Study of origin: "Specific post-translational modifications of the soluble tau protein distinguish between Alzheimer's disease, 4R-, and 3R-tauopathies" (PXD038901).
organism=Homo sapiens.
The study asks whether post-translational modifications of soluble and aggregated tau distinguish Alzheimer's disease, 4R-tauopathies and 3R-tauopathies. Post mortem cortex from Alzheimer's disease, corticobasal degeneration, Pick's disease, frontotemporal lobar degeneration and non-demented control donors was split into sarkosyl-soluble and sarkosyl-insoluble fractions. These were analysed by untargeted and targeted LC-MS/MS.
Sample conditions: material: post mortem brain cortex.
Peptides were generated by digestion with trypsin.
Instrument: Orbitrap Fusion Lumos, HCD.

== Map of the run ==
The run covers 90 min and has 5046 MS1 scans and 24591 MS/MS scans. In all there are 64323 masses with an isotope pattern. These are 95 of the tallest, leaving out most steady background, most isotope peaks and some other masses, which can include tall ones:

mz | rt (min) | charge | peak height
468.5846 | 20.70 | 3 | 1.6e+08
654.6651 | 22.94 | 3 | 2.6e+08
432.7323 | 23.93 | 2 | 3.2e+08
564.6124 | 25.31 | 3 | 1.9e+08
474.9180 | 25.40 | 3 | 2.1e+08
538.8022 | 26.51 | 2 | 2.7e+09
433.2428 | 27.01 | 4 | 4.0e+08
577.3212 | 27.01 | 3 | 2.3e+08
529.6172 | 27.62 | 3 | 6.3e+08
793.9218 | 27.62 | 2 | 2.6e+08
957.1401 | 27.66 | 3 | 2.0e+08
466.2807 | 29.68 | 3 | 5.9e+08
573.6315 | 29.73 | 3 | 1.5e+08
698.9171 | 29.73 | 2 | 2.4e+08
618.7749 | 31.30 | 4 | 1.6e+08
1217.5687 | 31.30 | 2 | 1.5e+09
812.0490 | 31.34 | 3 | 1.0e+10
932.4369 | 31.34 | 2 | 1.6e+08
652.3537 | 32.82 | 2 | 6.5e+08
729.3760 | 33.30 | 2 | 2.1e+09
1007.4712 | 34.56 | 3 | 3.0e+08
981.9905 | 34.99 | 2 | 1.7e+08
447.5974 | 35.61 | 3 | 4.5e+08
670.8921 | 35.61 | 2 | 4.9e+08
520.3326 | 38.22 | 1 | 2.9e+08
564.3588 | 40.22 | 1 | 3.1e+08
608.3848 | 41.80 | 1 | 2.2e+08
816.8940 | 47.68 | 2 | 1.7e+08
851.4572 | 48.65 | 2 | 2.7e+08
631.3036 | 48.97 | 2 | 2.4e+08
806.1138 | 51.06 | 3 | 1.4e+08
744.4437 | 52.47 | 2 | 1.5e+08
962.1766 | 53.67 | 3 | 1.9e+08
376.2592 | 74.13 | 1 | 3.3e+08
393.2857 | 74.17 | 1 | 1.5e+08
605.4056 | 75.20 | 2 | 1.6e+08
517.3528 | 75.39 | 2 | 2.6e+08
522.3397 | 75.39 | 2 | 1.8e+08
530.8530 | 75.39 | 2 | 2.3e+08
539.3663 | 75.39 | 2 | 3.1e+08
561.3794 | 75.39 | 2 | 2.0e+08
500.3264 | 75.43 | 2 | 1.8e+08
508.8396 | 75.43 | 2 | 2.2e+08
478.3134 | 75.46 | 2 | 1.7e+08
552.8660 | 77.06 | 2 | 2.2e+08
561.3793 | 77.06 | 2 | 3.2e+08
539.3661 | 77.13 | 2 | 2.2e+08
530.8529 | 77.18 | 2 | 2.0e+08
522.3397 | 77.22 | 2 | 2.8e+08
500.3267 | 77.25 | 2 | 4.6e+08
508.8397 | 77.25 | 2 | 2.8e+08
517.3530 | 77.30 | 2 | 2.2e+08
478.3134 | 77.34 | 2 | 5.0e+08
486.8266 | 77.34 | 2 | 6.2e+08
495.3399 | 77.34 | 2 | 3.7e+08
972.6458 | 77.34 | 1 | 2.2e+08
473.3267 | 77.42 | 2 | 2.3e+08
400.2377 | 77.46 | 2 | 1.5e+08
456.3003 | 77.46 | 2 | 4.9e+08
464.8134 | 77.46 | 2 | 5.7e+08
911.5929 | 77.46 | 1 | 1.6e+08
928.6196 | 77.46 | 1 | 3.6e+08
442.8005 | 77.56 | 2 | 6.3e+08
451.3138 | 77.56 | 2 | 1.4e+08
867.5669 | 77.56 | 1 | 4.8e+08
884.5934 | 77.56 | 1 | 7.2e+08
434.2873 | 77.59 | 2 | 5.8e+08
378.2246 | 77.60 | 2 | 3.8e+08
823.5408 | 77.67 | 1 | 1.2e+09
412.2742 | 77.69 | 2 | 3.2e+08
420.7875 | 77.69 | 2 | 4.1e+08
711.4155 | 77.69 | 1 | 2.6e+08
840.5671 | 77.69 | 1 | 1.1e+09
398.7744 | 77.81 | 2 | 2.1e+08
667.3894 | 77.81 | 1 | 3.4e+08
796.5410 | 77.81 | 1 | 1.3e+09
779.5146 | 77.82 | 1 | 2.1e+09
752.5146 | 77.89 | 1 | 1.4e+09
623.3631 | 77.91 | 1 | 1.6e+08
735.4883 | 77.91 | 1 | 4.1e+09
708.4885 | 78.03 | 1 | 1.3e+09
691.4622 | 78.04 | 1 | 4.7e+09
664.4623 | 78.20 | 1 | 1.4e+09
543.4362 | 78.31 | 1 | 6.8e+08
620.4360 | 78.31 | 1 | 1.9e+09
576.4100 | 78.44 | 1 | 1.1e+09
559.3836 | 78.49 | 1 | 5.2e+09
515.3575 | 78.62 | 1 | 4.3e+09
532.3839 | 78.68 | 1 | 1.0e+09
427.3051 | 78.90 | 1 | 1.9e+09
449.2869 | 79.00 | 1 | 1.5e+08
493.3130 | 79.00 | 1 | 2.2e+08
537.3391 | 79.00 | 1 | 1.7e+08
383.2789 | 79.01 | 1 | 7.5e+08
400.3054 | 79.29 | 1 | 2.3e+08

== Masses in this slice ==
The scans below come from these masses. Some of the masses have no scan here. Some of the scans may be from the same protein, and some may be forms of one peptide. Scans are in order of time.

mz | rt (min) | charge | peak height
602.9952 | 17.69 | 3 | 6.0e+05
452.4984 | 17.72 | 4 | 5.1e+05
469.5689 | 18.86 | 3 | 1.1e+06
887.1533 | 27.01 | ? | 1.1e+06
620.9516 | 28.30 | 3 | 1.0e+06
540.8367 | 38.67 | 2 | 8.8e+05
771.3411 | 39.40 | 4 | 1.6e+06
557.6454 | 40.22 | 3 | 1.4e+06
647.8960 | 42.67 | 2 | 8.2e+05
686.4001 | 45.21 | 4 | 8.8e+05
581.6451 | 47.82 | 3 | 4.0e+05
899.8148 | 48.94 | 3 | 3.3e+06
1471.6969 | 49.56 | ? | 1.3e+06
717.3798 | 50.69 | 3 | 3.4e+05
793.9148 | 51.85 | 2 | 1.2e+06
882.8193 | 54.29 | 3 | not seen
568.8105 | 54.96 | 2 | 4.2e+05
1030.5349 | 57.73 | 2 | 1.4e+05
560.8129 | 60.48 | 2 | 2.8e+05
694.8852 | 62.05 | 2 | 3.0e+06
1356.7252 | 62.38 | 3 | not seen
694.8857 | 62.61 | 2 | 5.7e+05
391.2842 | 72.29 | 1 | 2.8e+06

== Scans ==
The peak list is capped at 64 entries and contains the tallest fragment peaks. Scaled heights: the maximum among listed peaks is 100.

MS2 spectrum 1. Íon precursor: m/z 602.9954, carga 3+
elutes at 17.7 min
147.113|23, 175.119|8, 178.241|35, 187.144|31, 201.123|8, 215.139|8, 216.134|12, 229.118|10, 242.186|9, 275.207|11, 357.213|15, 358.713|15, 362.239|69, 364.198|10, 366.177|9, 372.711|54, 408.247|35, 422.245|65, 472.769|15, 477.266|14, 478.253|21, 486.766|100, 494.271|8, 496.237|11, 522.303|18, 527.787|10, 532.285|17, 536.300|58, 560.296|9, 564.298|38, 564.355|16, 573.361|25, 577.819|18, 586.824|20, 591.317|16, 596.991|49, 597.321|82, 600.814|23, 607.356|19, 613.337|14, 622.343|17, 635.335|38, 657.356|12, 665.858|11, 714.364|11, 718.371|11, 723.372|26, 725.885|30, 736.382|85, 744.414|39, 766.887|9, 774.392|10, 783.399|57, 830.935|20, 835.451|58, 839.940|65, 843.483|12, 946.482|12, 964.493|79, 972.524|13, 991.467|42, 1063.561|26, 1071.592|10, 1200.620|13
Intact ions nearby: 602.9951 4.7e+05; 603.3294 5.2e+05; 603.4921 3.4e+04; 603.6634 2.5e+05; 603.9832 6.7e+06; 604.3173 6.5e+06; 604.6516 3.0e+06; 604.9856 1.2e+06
Peptide call: KLDHLHVEVTASN[Deamidated]SKK - confident
Source protein: Inter-alpha-trypsin inhibitor heavy chain H5 (ITIH5, Q86UX2)
What each peak is:
486.766: b8^2
736.382: y7
597.321: precursor-17^3
964.493: y9
362.239: y3
839.940: y15^2
422.245: b7^2
835.451: y8
536.300: b9^2
783.399: y14^2
372.711: b6^2
596.991: precursor-18^3
744.414: b6
564.298: y5
635.335: y6
725.885: y13^2
1063.561: y10
723.372: b13^2
600.814: y11^2
147.113: y1
478.253: b8-17^2
586.824: b10^2
830.935: b15^2
607.356: b5
577.819: b10-18^2
622.343: b11^2
532.285: y10^2
357.213: b3
613.337: b11-18^2
477.266: y4
972.524: b8
1200.620: y11
216.134: int(SK)
657.356: y12^2
843.483: b7
946.482: y9-18
665.858: b12^2
718.371: y7-18
714.364: b13-18^2
275.207: y2
229.118: int(LD)
527.787: b9-17^2
774.392: y14-18^2
364.198: b6-17^2
1071.592: b9
560.296: y15^3
766.887: b14^2
366.177: int(LDH)
242.186: b2
201.123: int(VT)
494.271: b4

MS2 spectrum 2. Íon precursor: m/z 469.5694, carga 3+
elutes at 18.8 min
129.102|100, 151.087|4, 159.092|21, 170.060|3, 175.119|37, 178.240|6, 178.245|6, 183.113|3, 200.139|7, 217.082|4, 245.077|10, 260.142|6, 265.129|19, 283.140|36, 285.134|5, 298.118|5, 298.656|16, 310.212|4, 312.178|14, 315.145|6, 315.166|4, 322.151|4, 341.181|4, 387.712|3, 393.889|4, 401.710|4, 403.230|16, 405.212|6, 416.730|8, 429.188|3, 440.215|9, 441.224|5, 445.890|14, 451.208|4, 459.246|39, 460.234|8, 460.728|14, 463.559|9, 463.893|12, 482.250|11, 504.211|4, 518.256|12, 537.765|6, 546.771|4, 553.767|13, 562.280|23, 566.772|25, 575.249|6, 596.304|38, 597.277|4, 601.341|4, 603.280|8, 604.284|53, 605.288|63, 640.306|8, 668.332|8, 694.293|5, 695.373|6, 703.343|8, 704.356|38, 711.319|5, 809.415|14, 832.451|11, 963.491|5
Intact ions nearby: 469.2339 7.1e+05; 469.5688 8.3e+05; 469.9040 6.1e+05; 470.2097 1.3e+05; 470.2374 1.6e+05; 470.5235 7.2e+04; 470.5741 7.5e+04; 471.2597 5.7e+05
Peptide call: AKDEMKVSDLDR - confident
Source protein: Laminin subunit gamma-1 (LAMC1, P11047)
What each peak is:
605.288: y5
604.284: y10^2
704.356: y6
175.119: y1
403.230: y3
445.890: y11^3
463.893: precursor-17^3
518.256: y4
832.451: y7
482.250: y8^2
703.343: b6
668.332: y11^2
416.730: y7^2
200.139: b2
575.249: b5
537.765: y9-18^2
963.491: y8
546.771: y9^2
315.166: b3
504.211: int(KDEM)
401.710: b7^2
183.113: b2-17

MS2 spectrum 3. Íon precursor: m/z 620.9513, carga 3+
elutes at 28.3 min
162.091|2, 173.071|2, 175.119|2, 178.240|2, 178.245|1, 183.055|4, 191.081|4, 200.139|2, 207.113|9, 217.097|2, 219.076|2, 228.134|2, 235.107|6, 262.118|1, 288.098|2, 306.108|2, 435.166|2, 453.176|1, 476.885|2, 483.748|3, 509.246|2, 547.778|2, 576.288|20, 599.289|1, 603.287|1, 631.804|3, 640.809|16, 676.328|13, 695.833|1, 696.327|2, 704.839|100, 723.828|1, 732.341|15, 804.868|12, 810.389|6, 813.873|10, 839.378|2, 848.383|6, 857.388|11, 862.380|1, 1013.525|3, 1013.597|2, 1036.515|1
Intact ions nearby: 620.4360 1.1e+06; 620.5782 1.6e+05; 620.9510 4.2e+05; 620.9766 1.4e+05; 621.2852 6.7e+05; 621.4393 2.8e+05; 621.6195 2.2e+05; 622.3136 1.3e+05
Peptide call: FSW[Dioxidation]GAEGQRPGFGYGGR - fairly confident
Source protein: Myelin basic protein (MBP, P02686)
What each peak is:
704.839: y14^2
576.288: y11^2
640.809: y12^2
676.328: y13^2
804.868: y15-18^2
857.388: y16^2
813.873: y15^2
207.113: a2
848.383: y16-18^2
810.389: y8
235.107: b2
483.748: y9^2
631.804: y12-18^2
288.098: int(SW[Dioxidation]-18)
547.778: y10^2
306.108: int(SW[Dioxidation])
175.119: y1
217.097: b2-18
696.327: y14-17^2
509.246: y5
435.166: b3-18
453.176: b3
695.833: y14-18^2
262.118: int(GFG)

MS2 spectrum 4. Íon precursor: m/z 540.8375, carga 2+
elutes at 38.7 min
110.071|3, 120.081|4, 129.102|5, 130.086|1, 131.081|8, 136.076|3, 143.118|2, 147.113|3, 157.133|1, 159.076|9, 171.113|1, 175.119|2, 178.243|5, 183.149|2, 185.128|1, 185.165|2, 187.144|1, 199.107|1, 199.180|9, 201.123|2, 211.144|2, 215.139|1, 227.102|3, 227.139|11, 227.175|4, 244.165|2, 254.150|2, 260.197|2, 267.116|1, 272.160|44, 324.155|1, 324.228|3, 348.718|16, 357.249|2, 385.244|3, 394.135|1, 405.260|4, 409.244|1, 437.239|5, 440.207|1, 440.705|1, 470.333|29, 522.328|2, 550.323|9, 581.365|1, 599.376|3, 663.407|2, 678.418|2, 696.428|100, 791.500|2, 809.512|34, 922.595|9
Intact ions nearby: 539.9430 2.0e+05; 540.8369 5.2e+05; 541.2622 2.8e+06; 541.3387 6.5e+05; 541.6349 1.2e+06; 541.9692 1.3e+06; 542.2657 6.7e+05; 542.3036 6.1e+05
Peptide call: SAILPEPLLK - confident
Source protein: Disks large-associated protein 2 (DLGAP2, Q9P1A6)
What each peak is:
696.428: y6
272.160: b3
809.512: y7
470.333: y4
348.718: y6^2
922.595: y8
199.180: int(IL-28)
159.076: b2
550.323: int(PEPLL)
131.081: a2
129.102: y1-18
437.239: int(LPEP)
227.175: int(IL)
405.260: y7^2
385.244: b4
324.228: int(ILP)
227.102: int(PE)
599.376: y5
147.113: y1
211.144: int(LP)
260.197: y2
357.249: a4
678.418: y6-18
183.149: int(LP-28)
244.165: a3
791.500: y7-18
254.150: b3-18
130.086: y1-17
581.365: y5-18
157.133: int(AI-28)
199.107: int(PE-28)
185.128: int(AI)
324.155: int(PEP)

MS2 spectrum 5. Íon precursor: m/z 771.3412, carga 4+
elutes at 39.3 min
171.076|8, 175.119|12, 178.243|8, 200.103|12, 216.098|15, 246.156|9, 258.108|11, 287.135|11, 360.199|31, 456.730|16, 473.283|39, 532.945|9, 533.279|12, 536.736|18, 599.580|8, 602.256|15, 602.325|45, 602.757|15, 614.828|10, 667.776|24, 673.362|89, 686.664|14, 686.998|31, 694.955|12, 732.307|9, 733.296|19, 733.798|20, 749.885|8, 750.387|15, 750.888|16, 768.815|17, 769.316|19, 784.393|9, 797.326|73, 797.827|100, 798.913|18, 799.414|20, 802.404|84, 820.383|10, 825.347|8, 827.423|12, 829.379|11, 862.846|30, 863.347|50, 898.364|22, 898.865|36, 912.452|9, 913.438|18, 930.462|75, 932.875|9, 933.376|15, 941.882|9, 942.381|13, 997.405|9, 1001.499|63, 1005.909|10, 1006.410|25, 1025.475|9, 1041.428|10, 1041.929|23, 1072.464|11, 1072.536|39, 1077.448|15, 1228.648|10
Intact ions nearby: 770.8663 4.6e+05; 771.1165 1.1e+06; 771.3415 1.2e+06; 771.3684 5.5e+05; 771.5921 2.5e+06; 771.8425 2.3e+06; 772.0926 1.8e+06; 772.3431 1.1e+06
Peptide call: RKQDDADQDMMMAGMASQAAQEAEINAR - confident
Source protein: Laminin subunit gamma-1 (LAMC1, P11047)
What each peak is:
797.827: b14^2+i
673.362: y6
802.404: y7
930.462: y8
797.326: b14^2
1001.499: y9
863.347: b15^2+i
602.325: y5
1072.536: y10
473.283: y4
898.865: b16^2+i
360.199: y3
862.846: b15^2
667.776: b11^2
1041.929: b19^2+i
898.364: b16^2
733.798: b12^2+i
733.296: b12^2
769.316: b13^2+i
913.438: y8-17
536.736: b9^2
768.815: b13^2
456.730: y8-18^2
602.757: b10^2+i
602.256: b10^2
216.098: int(SQ)
933.376: b17-18^2+i
942.381: b17^2+i
200.103: int(QA)
175.119: y1
1072.464: b9
829.379: b7
287.135: int(ASQ)
258.108: int(QE)
1005.909: b18^2
1041.428: b19^2
784.393: y7-18
246.156: y2
997.405: b18-17^2
932.875: b17-18^2
941.882: b17^2
912.452: y8-18

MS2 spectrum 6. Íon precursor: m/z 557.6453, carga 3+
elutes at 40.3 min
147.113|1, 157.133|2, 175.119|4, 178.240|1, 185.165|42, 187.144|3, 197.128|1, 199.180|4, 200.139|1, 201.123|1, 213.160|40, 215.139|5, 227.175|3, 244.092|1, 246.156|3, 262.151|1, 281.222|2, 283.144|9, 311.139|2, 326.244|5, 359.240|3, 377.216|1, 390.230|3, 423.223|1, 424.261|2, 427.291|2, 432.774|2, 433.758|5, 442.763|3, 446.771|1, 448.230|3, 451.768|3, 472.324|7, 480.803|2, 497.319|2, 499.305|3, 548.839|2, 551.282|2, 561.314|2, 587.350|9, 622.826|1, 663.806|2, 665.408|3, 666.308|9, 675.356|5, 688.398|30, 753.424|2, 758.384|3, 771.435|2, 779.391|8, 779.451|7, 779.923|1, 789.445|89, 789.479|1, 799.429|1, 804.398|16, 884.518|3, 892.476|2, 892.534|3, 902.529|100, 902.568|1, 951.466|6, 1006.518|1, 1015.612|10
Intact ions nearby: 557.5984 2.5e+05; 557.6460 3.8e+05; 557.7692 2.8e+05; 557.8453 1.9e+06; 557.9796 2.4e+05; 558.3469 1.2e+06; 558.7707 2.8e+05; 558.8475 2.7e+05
Peptide call: INRIPANLLDQFEK - leaning / INRLPANLLDQFEK - doubtful
Source protein: Disks large-associated protein 2 (DLGAP2, Q9P1A6) (or a close relative)
What each peak is, taking the likeliest candidate:
666.308: y5
779.391: y6
779.451: b7
892.534: b8
665.408: b6
390.230: b7^2
892.476: y7
551.282: y4
497.319: b4
423.223: y3
446.771: b8^2
200.139: a2
1006.518: y8
147.113: y1
Probably co-isolated: VLITTDLLAR/2 at m/z 557.84, with y1 175.119, b2 213.160, y2 246.156, b3 326.244, y3 359.240, b4 427.291, y4 472.324, y5 587.350, y6 688.398, y7 789.445, y8 902.529, y9 1015.612

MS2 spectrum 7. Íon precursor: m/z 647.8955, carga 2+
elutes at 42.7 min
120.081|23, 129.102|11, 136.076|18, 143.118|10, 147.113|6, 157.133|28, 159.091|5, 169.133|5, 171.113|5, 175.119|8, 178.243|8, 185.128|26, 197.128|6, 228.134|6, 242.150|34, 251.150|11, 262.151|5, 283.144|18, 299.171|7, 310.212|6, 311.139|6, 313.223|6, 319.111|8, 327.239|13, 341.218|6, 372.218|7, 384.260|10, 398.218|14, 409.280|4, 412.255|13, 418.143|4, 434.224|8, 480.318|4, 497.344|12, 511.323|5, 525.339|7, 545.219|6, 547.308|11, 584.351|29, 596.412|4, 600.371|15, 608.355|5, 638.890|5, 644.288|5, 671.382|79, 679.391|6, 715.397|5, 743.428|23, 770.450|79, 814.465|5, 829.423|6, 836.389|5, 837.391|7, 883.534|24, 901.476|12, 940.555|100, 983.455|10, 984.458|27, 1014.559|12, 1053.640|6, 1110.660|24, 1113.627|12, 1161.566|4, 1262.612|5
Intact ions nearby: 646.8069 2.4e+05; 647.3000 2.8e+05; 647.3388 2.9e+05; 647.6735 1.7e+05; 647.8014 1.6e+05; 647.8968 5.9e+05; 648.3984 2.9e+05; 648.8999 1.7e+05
Peptide call: ALGLGLVSPAQLR - confident
Source protein: ATP synthase mitochondrial F1 complex assembly factor 1 (ATPAF1, Q5TC12)
What each peak is:
940.555: y9
770.450: y7
671.382: y6
242.150: b3
584.351: y5
157.133: a2
185.128: b2
1110.660: y11
883.534: y8
412.255: b5
497.344: a6
384.260: a5
143.118: int(LG-28)
175.119: y1
525.339: b6
228.134: int(GLG)
341.218: int(LGLG)
1053.640: y10
171.113: int(LG)
638.890: precursor-18^2

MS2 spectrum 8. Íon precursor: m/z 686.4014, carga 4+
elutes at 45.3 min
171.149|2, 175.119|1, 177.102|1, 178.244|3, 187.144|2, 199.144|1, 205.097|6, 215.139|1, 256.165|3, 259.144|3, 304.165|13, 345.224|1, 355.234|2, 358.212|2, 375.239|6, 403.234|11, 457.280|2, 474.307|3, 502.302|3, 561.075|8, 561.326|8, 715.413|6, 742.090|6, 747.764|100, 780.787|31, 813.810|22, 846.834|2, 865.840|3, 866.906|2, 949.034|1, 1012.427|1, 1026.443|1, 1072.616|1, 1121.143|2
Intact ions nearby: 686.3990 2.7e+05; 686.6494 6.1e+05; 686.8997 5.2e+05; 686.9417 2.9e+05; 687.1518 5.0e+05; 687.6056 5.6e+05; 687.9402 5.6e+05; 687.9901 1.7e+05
Peptide call: FGVVVPPAVAGARPELLVVGSRPELGR - fairly confident
Source protein: Laforin (EPM2A, O95278)
What each peak is:
747.764: y22^3
780.787: y23^3
813.810: y24^3
304.165: b3
403.234: b4
375.239: a4
715.413: y21^3
205.097: b2
474.307: a5
865.840: y26^3
502.302: b5
256.165: int(GVV)
355.234: int(GVVV)
846.834: y25^3
171.149: int(VV-28)
1121.143: y22^2
175.119: y1
199.144: int(VV)
1072.616: y21^2
177.102: a2
345.224: y3

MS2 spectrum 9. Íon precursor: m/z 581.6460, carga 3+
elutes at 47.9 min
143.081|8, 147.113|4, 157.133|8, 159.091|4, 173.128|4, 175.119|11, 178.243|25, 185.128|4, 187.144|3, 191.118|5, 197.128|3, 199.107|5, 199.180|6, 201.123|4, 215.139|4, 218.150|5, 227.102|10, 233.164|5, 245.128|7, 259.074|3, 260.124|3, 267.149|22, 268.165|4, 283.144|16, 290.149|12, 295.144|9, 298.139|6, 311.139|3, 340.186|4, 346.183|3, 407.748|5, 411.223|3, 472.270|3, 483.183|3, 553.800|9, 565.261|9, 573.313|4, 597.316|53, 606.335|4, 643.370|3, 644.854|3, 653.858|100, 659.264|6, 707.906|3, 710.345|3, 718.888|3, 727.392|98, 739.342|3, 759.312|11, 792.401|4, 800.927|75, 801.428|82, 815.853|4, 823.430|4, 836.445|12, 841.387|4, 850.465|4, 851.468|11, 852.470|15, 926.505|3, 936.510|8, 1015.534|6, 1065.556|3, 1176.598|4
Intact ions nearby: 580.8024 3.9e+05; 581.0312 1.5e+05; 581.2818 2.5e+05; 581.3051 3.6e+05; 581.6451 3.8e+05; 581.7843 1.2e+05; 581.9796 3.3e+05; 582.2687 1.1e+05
Peptide call: AAFFLSYEELLQRR - confident
Source protein: Inter-alpha-trypsin inhibitor heavy chain H5 (ITIH5, Q86UX2)
What each peak is:
653.858: y10^2
727.392: y11^2
801.428: y12^2+i
800.927: y12^2
597.316: y9^2
267.149: int(FF-28)
290.149: b3
836.445: y13^2
175.119: y1
553.800: y8^2
295.144: int(FF)
143.081: b2
407.748: y6^2
1176.598: y9-17
173.128: int(LS-28)
201.123: int(LS)
644.854: y10-18^2
926.505: y7-17
472.270: y7^2

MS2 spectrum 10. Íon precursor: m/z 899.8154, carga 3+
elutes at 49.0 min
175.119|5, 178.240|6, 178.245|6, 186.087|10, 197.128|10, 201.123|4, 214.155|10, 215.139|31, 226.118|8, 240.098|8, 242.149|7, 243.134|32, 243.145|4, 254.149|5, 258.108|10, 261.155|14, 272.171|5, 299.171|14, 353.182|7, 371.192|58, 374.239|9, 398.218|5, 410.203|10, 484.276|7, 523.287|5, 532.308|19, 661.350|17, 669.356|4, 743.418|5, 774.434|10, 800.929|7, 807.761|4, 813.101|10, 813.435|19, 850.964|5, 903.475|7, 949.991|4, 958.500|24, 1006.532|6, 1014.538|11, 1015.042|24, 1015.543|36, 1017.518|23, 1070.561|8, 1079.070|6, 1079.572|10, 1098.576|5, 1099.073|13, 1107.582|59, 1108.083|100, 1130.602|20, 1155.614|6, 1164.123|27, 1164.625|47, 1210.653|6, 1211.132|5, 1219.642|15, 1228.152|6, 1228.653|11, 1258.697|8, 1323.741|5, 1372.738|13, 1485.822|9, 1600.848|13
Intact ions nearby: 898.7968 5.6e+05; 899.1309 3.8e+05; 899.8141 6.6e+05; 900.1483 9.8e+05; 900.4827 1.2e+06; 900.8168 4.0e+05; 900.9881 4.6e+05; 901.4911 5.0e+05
Peptide call: LEQLGQLDTVDLNKLNEIEGTLNK - confident
Source protein: Laminin subunit gamma-1 (LAMC1, P11047)
What each peak is:
1108.083: y20^2+i
1107.582: y20^2
371.192: b3
1164.625: y21^2+i
1015.543: y18^2+i
243.134: b2
215.139: a2
1164.123: y21^2
958.500: y17^2
1015.042: y18^2
1017.518: y9
1130.602: y10
532.308: y5
661.350: y6
1219.642: y22-17^2
261.155: y2
299.171: int(QLG)
1600.848: y14
1372.738: y12
1099.073: y20-17^2
1228.653: y22^2+i
774.434: y7
1079.572: b10-18
214.155: int(QL-28)
258.108: int(EQ)
186.087: int(GQ)
374.239: y3
1485.822: y13
240.098: int(EQ-18)
1070.561: y19-17^2
1258.697: y11
484.276: b4
242.149: int(QL)
800.929: y14^2
353.182: b3-18
903.475: y8
1228.152: y22^2
1006.532: y18-17^2
1079.070: y19^2
1155.614: y21-17^2
523.287: b5-18
1098.576: y20-18^2
743.418: y13^2
669.356: b6
243.145: y2-18
949.991: y17-17^2
201.123: int(TV)

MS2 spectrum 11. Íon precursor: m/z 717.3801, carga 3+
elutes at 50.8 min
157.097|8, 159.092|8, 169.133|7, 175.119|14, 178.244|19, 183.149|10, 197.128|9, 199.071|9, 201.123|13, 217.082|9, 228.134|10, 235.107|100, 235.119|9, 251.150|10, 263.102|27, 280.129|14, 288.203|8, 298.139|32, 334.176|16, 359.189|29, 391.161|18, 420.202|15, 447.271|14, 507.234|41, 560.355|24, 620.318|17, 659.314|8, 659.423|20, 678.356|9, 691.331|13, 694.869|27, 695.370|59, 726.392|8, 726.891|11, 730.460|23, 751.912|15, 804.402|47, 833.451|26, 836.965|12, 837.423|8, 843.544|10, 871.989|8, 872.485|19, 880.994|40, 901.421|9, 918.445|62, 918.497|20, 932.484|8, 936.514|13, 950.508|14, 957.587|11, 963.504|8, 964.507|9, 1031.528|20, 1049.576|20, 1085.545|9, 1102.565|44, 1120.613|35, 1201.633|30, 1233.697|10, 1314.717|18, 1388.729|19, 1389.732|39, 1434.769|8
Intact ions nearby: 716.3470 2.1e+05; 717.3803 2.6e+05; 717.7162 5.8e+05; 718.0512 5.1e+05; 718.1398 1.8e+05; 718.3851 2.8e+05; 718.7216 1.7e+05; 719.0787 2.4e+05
Peptide call: DTVYAVIPAEKFDLIWNR - tentative
Source protein: ATP synthase mitochondrial F1 complex assembly factor 1 (ATPAF1, Q5TC12), if the peptide is right
What each peak is:
298.139: b3-18
694.869: y11^2
1388.729: y11
175.119: y1
964.507: y7+i
217.082: b2
199.071: b2-18
963.504: y7
159.092: imm(W)

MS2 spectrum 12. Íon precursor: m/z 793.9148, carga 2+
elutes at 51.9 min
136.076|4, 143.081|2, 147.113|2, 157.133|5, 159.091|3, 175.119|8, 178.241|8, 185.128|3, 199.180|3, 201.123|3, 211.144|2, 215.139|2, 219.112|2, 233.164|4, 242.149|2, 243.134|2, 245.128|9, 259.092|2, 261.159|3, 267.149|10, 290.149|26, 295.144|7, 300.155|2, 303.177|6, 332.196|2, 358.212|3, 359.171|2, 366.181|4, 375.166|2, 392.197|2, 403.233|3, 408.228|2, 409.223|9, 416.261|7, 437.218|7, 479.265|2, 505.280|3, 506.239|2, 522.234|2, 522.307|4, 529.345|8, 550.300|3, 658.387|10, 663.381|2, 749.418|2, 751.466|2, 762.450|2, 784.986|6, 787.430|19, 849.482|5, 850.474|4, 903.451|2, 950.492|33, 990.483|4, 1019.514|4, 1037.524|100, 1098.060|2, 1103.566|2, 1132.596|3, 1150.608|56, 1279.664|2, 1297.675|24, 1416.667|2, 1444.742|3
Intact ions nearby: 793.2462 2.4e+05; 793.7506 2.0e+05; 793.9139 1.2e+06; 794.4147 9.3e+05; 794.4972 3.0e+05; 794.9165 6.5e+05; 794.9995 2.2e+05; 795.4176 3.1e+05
Relative to scan 9, the neutral mass is about 156.10 Da lighter. Recurring here: that scan's b2, b3 and y1.
Peptide call: AAFFLSYEELLQR - confident
Source protein: Inter-alpha-trypsin inhibitor heavy chain H5 (ITIH5, Q86UX2)
What each peak is:
1037.524: y8
1150.608: y9
950.492: y7
290.149: b3
1297.675: y10
787.430: y6
658.387: y5
267.149: int(FF-28)
409.223: a4
175.119: y1
529.345: y4
416.261: y3
437.218: b4
295.144: int(FF)
303.177: y2
1019.514: y8-18
366.181: int(AFF)
136.076: imm(Y)
233.164: int(FL-28)
522.307: a5
1444.742: y11
201.123: int(LS)
1132.596: y9-18
550.300: b5
261.159: int(FL)
243.134: int(EL)
479.265: int(AFFL)
242.149: int(LQ)
408.228: int(FFL)
143.081: b2
215.139: int(EL-28)
219.112: int(AF)
1279.664: y10-18
259.092: int(EE)

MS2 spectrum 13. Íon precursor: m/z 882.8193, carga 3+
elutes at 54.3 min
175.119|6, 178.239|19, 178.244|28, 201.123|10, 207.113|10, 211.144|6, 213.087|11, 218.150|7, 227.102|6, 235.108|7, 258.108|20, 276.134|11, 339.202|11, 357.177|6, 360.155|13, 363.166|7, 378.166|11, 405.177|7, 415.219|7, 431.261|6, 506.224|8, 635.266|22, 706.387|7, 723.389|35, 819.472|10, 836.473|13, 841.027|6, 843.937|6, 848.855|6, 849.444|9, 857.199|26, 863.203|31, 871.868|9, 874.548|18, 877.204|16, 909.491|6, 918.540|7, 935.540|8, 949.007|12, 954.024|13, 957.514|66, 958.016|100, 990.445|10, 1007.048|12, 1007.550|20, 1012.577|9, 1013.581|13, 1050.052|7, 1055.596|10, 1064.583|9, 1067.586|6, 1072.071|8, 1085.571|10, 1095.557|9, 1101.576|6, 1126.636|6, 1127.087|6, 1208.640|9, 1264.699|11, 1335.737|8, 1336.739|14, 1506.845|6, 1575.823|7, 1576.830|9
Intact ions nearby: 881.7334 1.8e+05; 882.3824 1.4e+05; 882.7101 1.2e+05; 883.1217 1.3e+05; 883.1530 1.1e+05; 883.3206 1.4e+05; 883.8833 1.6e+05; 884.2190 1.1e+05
Peptide call: LSVDVNILESAGIASLEVLPLHNSR - fairly confident
Source protein: Inter-alpha-trypsin inhibitor heavy chain H5 (ITIH5, Q86UX2)
What each peak is:
723.389: y6
836.473: y7
1264.699: y11
201.123: b2
1064.583: y9
935.540: y8
1335.737: y12
415.219: b4
175.119: y1

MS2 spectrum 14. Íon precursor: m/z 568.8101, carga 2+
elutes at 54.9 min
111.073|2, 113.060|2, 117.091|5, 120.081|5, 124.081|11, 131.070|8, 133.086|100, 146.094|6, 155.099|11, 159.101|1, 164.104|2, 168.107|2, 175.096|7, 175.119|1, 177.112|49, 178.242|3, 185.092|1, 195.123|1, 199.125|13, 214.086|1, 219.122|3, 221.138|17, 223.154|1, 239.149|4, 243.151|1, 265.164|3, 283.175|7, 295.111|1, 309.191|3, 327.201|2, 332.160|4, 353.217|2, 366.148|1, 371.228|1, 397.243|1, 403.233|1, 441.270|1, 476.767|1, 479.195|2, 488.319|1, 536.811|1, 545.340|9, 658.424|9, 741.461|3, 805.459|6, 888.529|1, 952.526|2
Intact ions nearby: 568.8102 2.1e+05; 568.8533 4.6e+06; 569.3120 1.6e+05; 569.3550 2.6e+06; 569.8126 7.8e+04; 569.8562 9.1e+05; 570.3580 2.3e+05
Peptide call: [Acetyl]-AAFM[Oxidation]LGSLLR - fairly confident
Source protein: Small ribosomal subunit protein uS14m (MRPS14, O60783)
What each peak is:
545.340: y5
658.424: y6
805.459: y7
120.081: imm(F)
332.160: b3
741.461: y7-64
479.195: b4
952.526: y8
536.811: precursor-64^2
175.119: y1
476.767: y8^2
403.233: y7^2
488.319: y4
185.092: b2
888.529: y8-64

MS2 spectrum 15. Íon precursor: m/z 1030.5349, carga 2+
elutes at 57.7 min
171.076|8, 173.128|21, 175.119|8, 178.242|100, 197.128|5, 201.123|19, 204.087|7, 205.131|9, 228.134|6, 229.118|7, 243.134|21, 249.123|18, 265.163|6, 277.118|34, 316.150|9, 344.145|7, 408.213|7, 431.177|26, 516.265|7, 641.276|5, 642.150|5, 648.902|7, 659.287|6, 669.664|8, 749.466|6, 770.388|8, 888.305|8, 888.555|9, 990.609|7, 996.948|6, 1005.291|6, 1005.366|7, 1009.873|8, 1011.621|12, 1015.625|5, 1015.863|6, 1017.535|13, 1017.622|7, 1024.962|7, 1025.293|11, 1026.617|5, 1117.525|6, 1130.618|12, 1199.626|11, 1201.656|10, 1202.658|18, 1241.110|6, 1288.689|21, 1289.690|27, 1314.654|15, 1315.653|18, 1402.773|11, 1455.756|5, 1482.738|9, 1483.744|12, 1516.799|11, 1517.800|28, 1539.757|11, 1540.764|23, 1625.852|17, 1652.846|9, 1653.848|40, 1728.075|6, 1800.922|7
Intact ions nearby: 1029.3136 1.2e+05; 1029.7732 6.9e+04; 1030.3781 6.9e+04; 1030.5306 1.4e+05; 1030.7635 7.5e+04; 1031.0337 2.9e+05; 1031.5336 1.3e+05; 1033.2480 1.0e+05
Peptide call: SLDDIDLSALRDPAGIFEL - confident
Source protein: Misshapen-like kinase 1 (MINK1, Q8N4C8)
What each peak is:
1289.690: y12+i
431.177: b4
1288.689: y12
243.134: y2-18
173.128: a2
201.123: b2
1315.653: b12+i
1314.654: b12
1017.535: y9
1130.618: y10
1483.744: b14+i
1516.799: y14
1199.626: b11
1539.757: b15
1201.656: y11
1652.846: b16
1482.738: b14
316.150: b3
770.388: b15^2
408.213: y3
344.145: int(LDD)
659.287: b6
641.276: b6-18

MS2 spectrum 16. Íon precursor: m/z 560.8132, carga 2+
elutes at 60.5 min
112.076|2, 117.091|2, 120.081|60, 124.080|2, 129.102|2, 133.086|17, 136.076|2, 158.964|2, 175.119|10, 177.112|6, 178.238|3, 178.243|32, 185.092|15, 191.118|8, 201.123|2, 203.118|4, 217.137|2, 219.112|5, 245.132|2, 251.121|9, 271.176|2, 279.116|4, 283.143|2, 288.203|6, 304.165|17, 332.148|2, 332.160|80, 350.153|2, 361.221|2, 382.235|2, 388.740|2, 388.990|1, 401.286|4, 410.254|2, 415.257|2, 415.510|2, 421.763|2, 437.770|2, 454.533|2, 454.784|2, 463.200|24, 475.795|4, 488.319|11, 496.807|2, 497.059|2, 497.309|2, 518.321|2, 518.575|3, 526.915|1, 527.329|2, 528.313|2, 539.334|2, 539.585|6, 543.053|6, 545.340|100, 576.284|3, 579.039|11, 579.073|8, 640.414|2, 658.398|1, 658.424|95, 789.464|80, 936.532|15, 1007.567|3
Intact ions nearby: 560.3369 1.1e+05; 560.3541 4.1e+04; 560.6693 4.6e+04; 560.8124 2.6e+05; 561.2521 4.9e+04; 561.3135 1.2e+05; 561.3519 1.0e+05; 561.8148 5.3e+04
Relative to scan 14, the neutral mass is about 15.99 Da lighter. Recurring here: scan 14's b2, b3, y1, y4, y5 and y6. Moved by the same mass: that scan's b4 to 463.200, y7 to 789.464, y8 to 936.532.
Peptide call: [Acetyl]-AAFMLGSLLR - confident
Source protein: Small ribosomal subunit protein uS14m (MRPS14, O60783)
What each peak is:
545.340: y5
658.424: y6
789.464: y7
332.160: b3
120.081: imm(F)
463.200: b4
304.165: a3
936.532: y8
185.092: b2
488.319: y4
175.119: y1
251.121: int(FM-28)
191.118: int(AF-28)
288.203: y2
219.112: int(AF)
279.116: int(FM)
401.286: y3
576.284: b5
1007.567: y9
271.176: y2-17
527.329: y5-18
217.137: int(ML-28)
245.132: int(ML)
640.414: y6-18
350.153: int(AFM)
528.313: y5-17
201.123: int(SL)

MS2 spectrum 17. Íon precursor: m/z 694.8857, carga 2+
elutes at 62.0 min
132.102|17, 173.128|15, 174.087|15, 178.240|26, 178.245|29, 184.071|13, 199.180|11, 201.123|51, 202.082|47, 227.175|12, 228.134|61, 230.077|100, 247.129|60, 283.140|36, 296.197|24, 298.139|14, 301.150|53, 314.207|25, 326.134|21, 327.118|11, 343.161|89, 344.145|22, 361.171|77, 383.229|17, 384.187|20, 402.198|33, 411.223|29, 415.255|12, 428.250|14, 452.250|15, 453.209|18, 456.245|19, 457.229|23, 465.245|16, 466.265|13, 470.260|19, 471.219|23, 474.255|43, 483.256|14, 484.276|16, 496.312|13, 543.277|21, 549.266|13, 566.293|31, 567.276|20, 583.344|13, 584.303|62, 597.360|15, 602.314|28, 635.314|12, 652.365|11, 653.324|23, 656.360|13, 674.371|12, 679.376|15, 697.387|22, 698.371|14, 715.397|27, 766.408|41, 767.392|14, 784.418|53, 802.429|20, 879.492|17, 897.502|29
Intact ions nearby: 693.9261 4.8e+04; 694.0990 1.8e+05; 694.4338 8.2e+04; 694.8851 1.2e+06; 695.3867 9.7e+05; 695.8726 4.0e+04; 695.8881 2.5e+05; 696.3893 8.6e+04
Peptide call: NSVTSLLSIINDL - confident
Source protein: Laminin subunit gamma-1 (LAMC1, P11047)
What each peak is:
230.077: int(ND)
343.161: y3-18
361.171: y3
584.303: b6-18
228.134: int(IN)
247.129: y2
301.150: b3
784.418: b8-18
201.123: int(VT)
202.082: b2
474.255: y4
283.140: b3-18
402.198: b4
897.502: b9-18
602.314: b6
715.397: b7
314.207: int(SLL)
296.197: int(SLL-18)
457.229: y4-17
471.219: b5-18
344.145: y3-17
697.387: b7-18
384.187: b4-18
802.429: b8
456.245: y4-18
132.102: y1
174.087: a2
173.128: int(VT-28)
698.371: b7-17
428.250: int(SIIN)
184.071: b2-18
656.360: y6-18
674.371: y6
415.255: int(TSLL)
227.175: int(LL)
199.180: int(LL-28)

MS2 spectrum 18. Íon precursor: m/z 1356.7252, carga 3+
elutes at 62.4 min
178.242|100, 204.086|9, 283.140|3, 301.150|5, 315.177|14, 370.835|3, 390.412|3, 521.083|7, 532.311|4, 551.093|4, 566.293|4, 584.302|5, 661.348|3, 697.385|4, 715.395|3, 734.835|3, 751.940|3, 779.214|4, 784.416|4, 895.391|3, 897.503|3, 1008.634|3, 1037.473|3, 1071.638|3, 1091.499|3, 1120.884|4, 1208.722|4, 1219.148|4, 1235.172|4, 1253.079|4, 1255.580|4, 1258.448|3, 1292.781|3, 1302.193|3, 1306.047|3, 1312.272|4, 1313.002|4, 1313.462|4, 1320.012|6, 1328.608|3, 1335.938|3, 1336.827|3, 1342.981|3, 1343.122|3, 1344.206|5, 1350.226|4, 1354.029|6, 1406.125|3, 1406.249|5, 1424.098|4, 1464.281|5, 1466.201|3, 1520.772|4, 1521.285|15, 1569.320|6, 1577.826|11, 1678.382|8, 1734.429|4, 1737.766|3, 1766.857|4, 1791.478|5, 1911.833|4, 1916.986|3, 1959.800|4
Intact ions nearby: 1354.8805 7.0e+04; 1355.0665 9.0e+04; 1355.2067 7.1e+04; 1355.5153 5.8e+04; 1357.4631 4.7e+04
Peptide call: NSVTSLLSIINDLLEQLGQLDTVDLNKLN[Deamidated]EIEGTLNK - doubtful / NSVTSLLSIINDLLEQLGQLDTVDLN[Deamidated]KLNEIEGTLNK - doubtful
Source protein: Laminin subunit gamma-1 (LAMC1, P11047), if the peptide is right
What each peak is, taking the likeliest candidate:
1406.249: y25^2
301.150: b3
584.302: b6-18
566.293: y10^2
532.311: y5
784.416: b8-18
1520.772: y27^2
697.385: b7-18
715.395: b7
1916.986: y17
897.503: b9-18
283.140: b3-18
661.348: y6

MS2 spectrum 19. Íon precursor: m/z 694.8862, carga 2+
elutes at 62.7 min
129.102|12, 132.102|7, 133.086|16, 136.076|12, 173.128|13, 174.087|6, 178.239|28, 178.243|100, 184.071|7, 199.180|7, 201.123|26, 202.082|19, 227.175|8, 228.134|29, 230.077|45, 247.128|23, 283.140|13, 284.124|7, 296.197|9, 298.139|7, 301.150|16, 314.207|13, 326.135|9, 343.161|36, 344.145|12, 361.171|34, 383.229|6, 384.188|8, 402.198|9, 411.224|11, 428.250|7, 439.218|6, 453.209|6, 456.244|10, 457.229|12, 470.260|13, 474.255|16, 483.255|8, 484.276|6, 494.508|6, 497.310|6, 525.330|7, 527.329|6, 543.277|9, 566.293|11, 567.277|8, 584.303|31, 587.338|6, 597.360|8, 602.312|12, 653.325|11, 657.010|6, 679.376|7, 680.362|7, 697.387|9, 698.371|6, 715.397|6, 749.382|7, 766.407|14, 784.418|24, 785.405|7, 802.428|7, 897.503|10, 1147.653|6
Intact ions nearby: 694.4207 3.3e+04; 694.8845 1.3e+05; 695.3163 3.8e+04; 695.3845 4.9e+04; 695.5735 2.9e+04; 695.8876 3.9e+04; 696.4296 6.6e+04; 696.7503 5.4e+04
The same precursor as scan 17. Shared peaks include scan 17's b4, b6, b7, b8, y1, y2, y3 and y4.
Peptide call: NSVTSLLSIINDL - confident
Source protein: Laminin subunit gamma-1 (LAMC1, P11047)
What each peak is:
230.077: int(ND)
343.161: y3-18
361.171: y3
584.303: b6-18
228.134: int(IN)
201.123: int(VT)
784.418: b8-18
247.128: y2
202.082: b2
474.255: y4
301.150: b3
314.207: int(SLL)
283.140: b3-18
173.128: int(VT-28)
602.312: b6
344.145: y3-17
457.229: y4-17
456.244: y4-18
897.503: b9-18
697.387: b7-18
296.197: int(SLL-18)
402.198: b4
384.188: b4-18
227.175: int(LL)
802.428: b8
199.180: int(LL-28)
132.102: y1
785.405: b8-17
428.250: int(SIIN)
184.071: b2-18
284.124: b3-17
715.397: b7
174.087: a2
587.338: y5
698.371: b7-17

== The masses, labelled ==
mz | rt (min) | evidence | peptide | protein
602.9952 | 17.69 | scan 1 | KLDHLHVEVTASN[Deamidated]SKK | ITIH5
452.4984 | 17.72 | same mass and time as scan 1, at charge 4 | KLDHLHVEVTASN[Deamidated]SKK | ITIH5
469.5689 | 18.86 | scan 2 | AKDEMKVSDLDR | LAMC1
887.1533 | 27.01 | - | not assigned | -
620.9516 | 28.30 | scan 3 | FSW[Dioxidation]GAEGQRPGFGYGGR | MBP
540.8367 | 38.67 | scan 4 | SAILPEPLLK | DLGAP2
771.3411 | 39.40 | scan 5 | RKQDDADQDMMMAGMASQAAQEAEINAR | LAMC1
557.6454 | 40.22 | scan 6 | INRIPANLLDQFEK (I or L uncertain) | DLGAP2 (or a close relative)
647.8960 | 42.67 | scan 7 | ALGLGLVSPAQLR | ATPAF1
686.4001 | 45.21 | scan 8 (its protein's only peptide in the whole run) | FGVVVPPAVAGARPELLVVGSRPELGR | EPM2A (rests on one peptide)
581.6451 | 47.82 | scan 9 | AAFFLSYEELLQRR | ITIH5
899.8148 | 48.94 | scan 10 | LEQLGQLDTVDLNKLNEIEGTLNK | LAMC1
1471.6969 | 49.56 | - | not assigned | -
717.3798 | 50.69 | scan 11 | DTVYAVIPAEKFDLIWNR (uncertain) | ATPAF1, if the peptide is right
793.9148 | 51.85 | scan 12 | AAFFLSYEELLQR | ITIH5
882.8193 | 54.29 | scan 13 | LSVDVNILESAGIASLEVLPLHNSR | ITIH5
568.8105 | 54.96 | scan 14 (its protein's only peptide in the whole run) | [Acetyl]-AAFM[Oxidation]LGSLLR | MRPS14 (rests on one peptide)
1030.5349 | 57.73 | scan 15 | SLDDIDLSALRDPAGIFEL | MINK1
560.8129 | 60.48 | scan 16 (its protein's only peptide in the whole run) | [Acetyl]-AAFMLGSLLR | MRPS14 (rests on one peptide)
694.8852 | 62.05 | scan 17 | NSVTSLLSIINDL | LAMC1
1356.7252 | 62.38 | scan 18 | NSVTSLLSIINDLLEQLGQLDTVDLNKLN[Deamidated]EIEGTLNK (only a guess) | LAMC1, if the peptide is right
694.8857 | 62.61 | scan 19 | NSVTSLLSIINDL | LAMC1
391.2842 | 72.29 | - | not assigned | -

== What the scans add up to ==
- Scans 1, 9, 12 and 13: 4 peptides of Inter-alpha-trypsin inhibitor heavy chain H5 (ITIH5, Q86UX2). These scans cover residues 153-166, 185-209 and 522-537 of its 942 residues.
- Scans 2, 5, 10, 17 and 19: 4 peptides of Laminin subunit gamma-1 (LAMC1, P11047). These scans cover residues 1477-1504 and 1508-1556 of its 1609 residues. Scan 18 may belong here too.
- Scans 4 and 6: 2 peptides of Disks large-associated protein 2 (DLGAP2, Q9P1A6). These scans cover residues 184-197 and 459-468 of its 1054 residues. 1 of the peptides could also come from a close relative.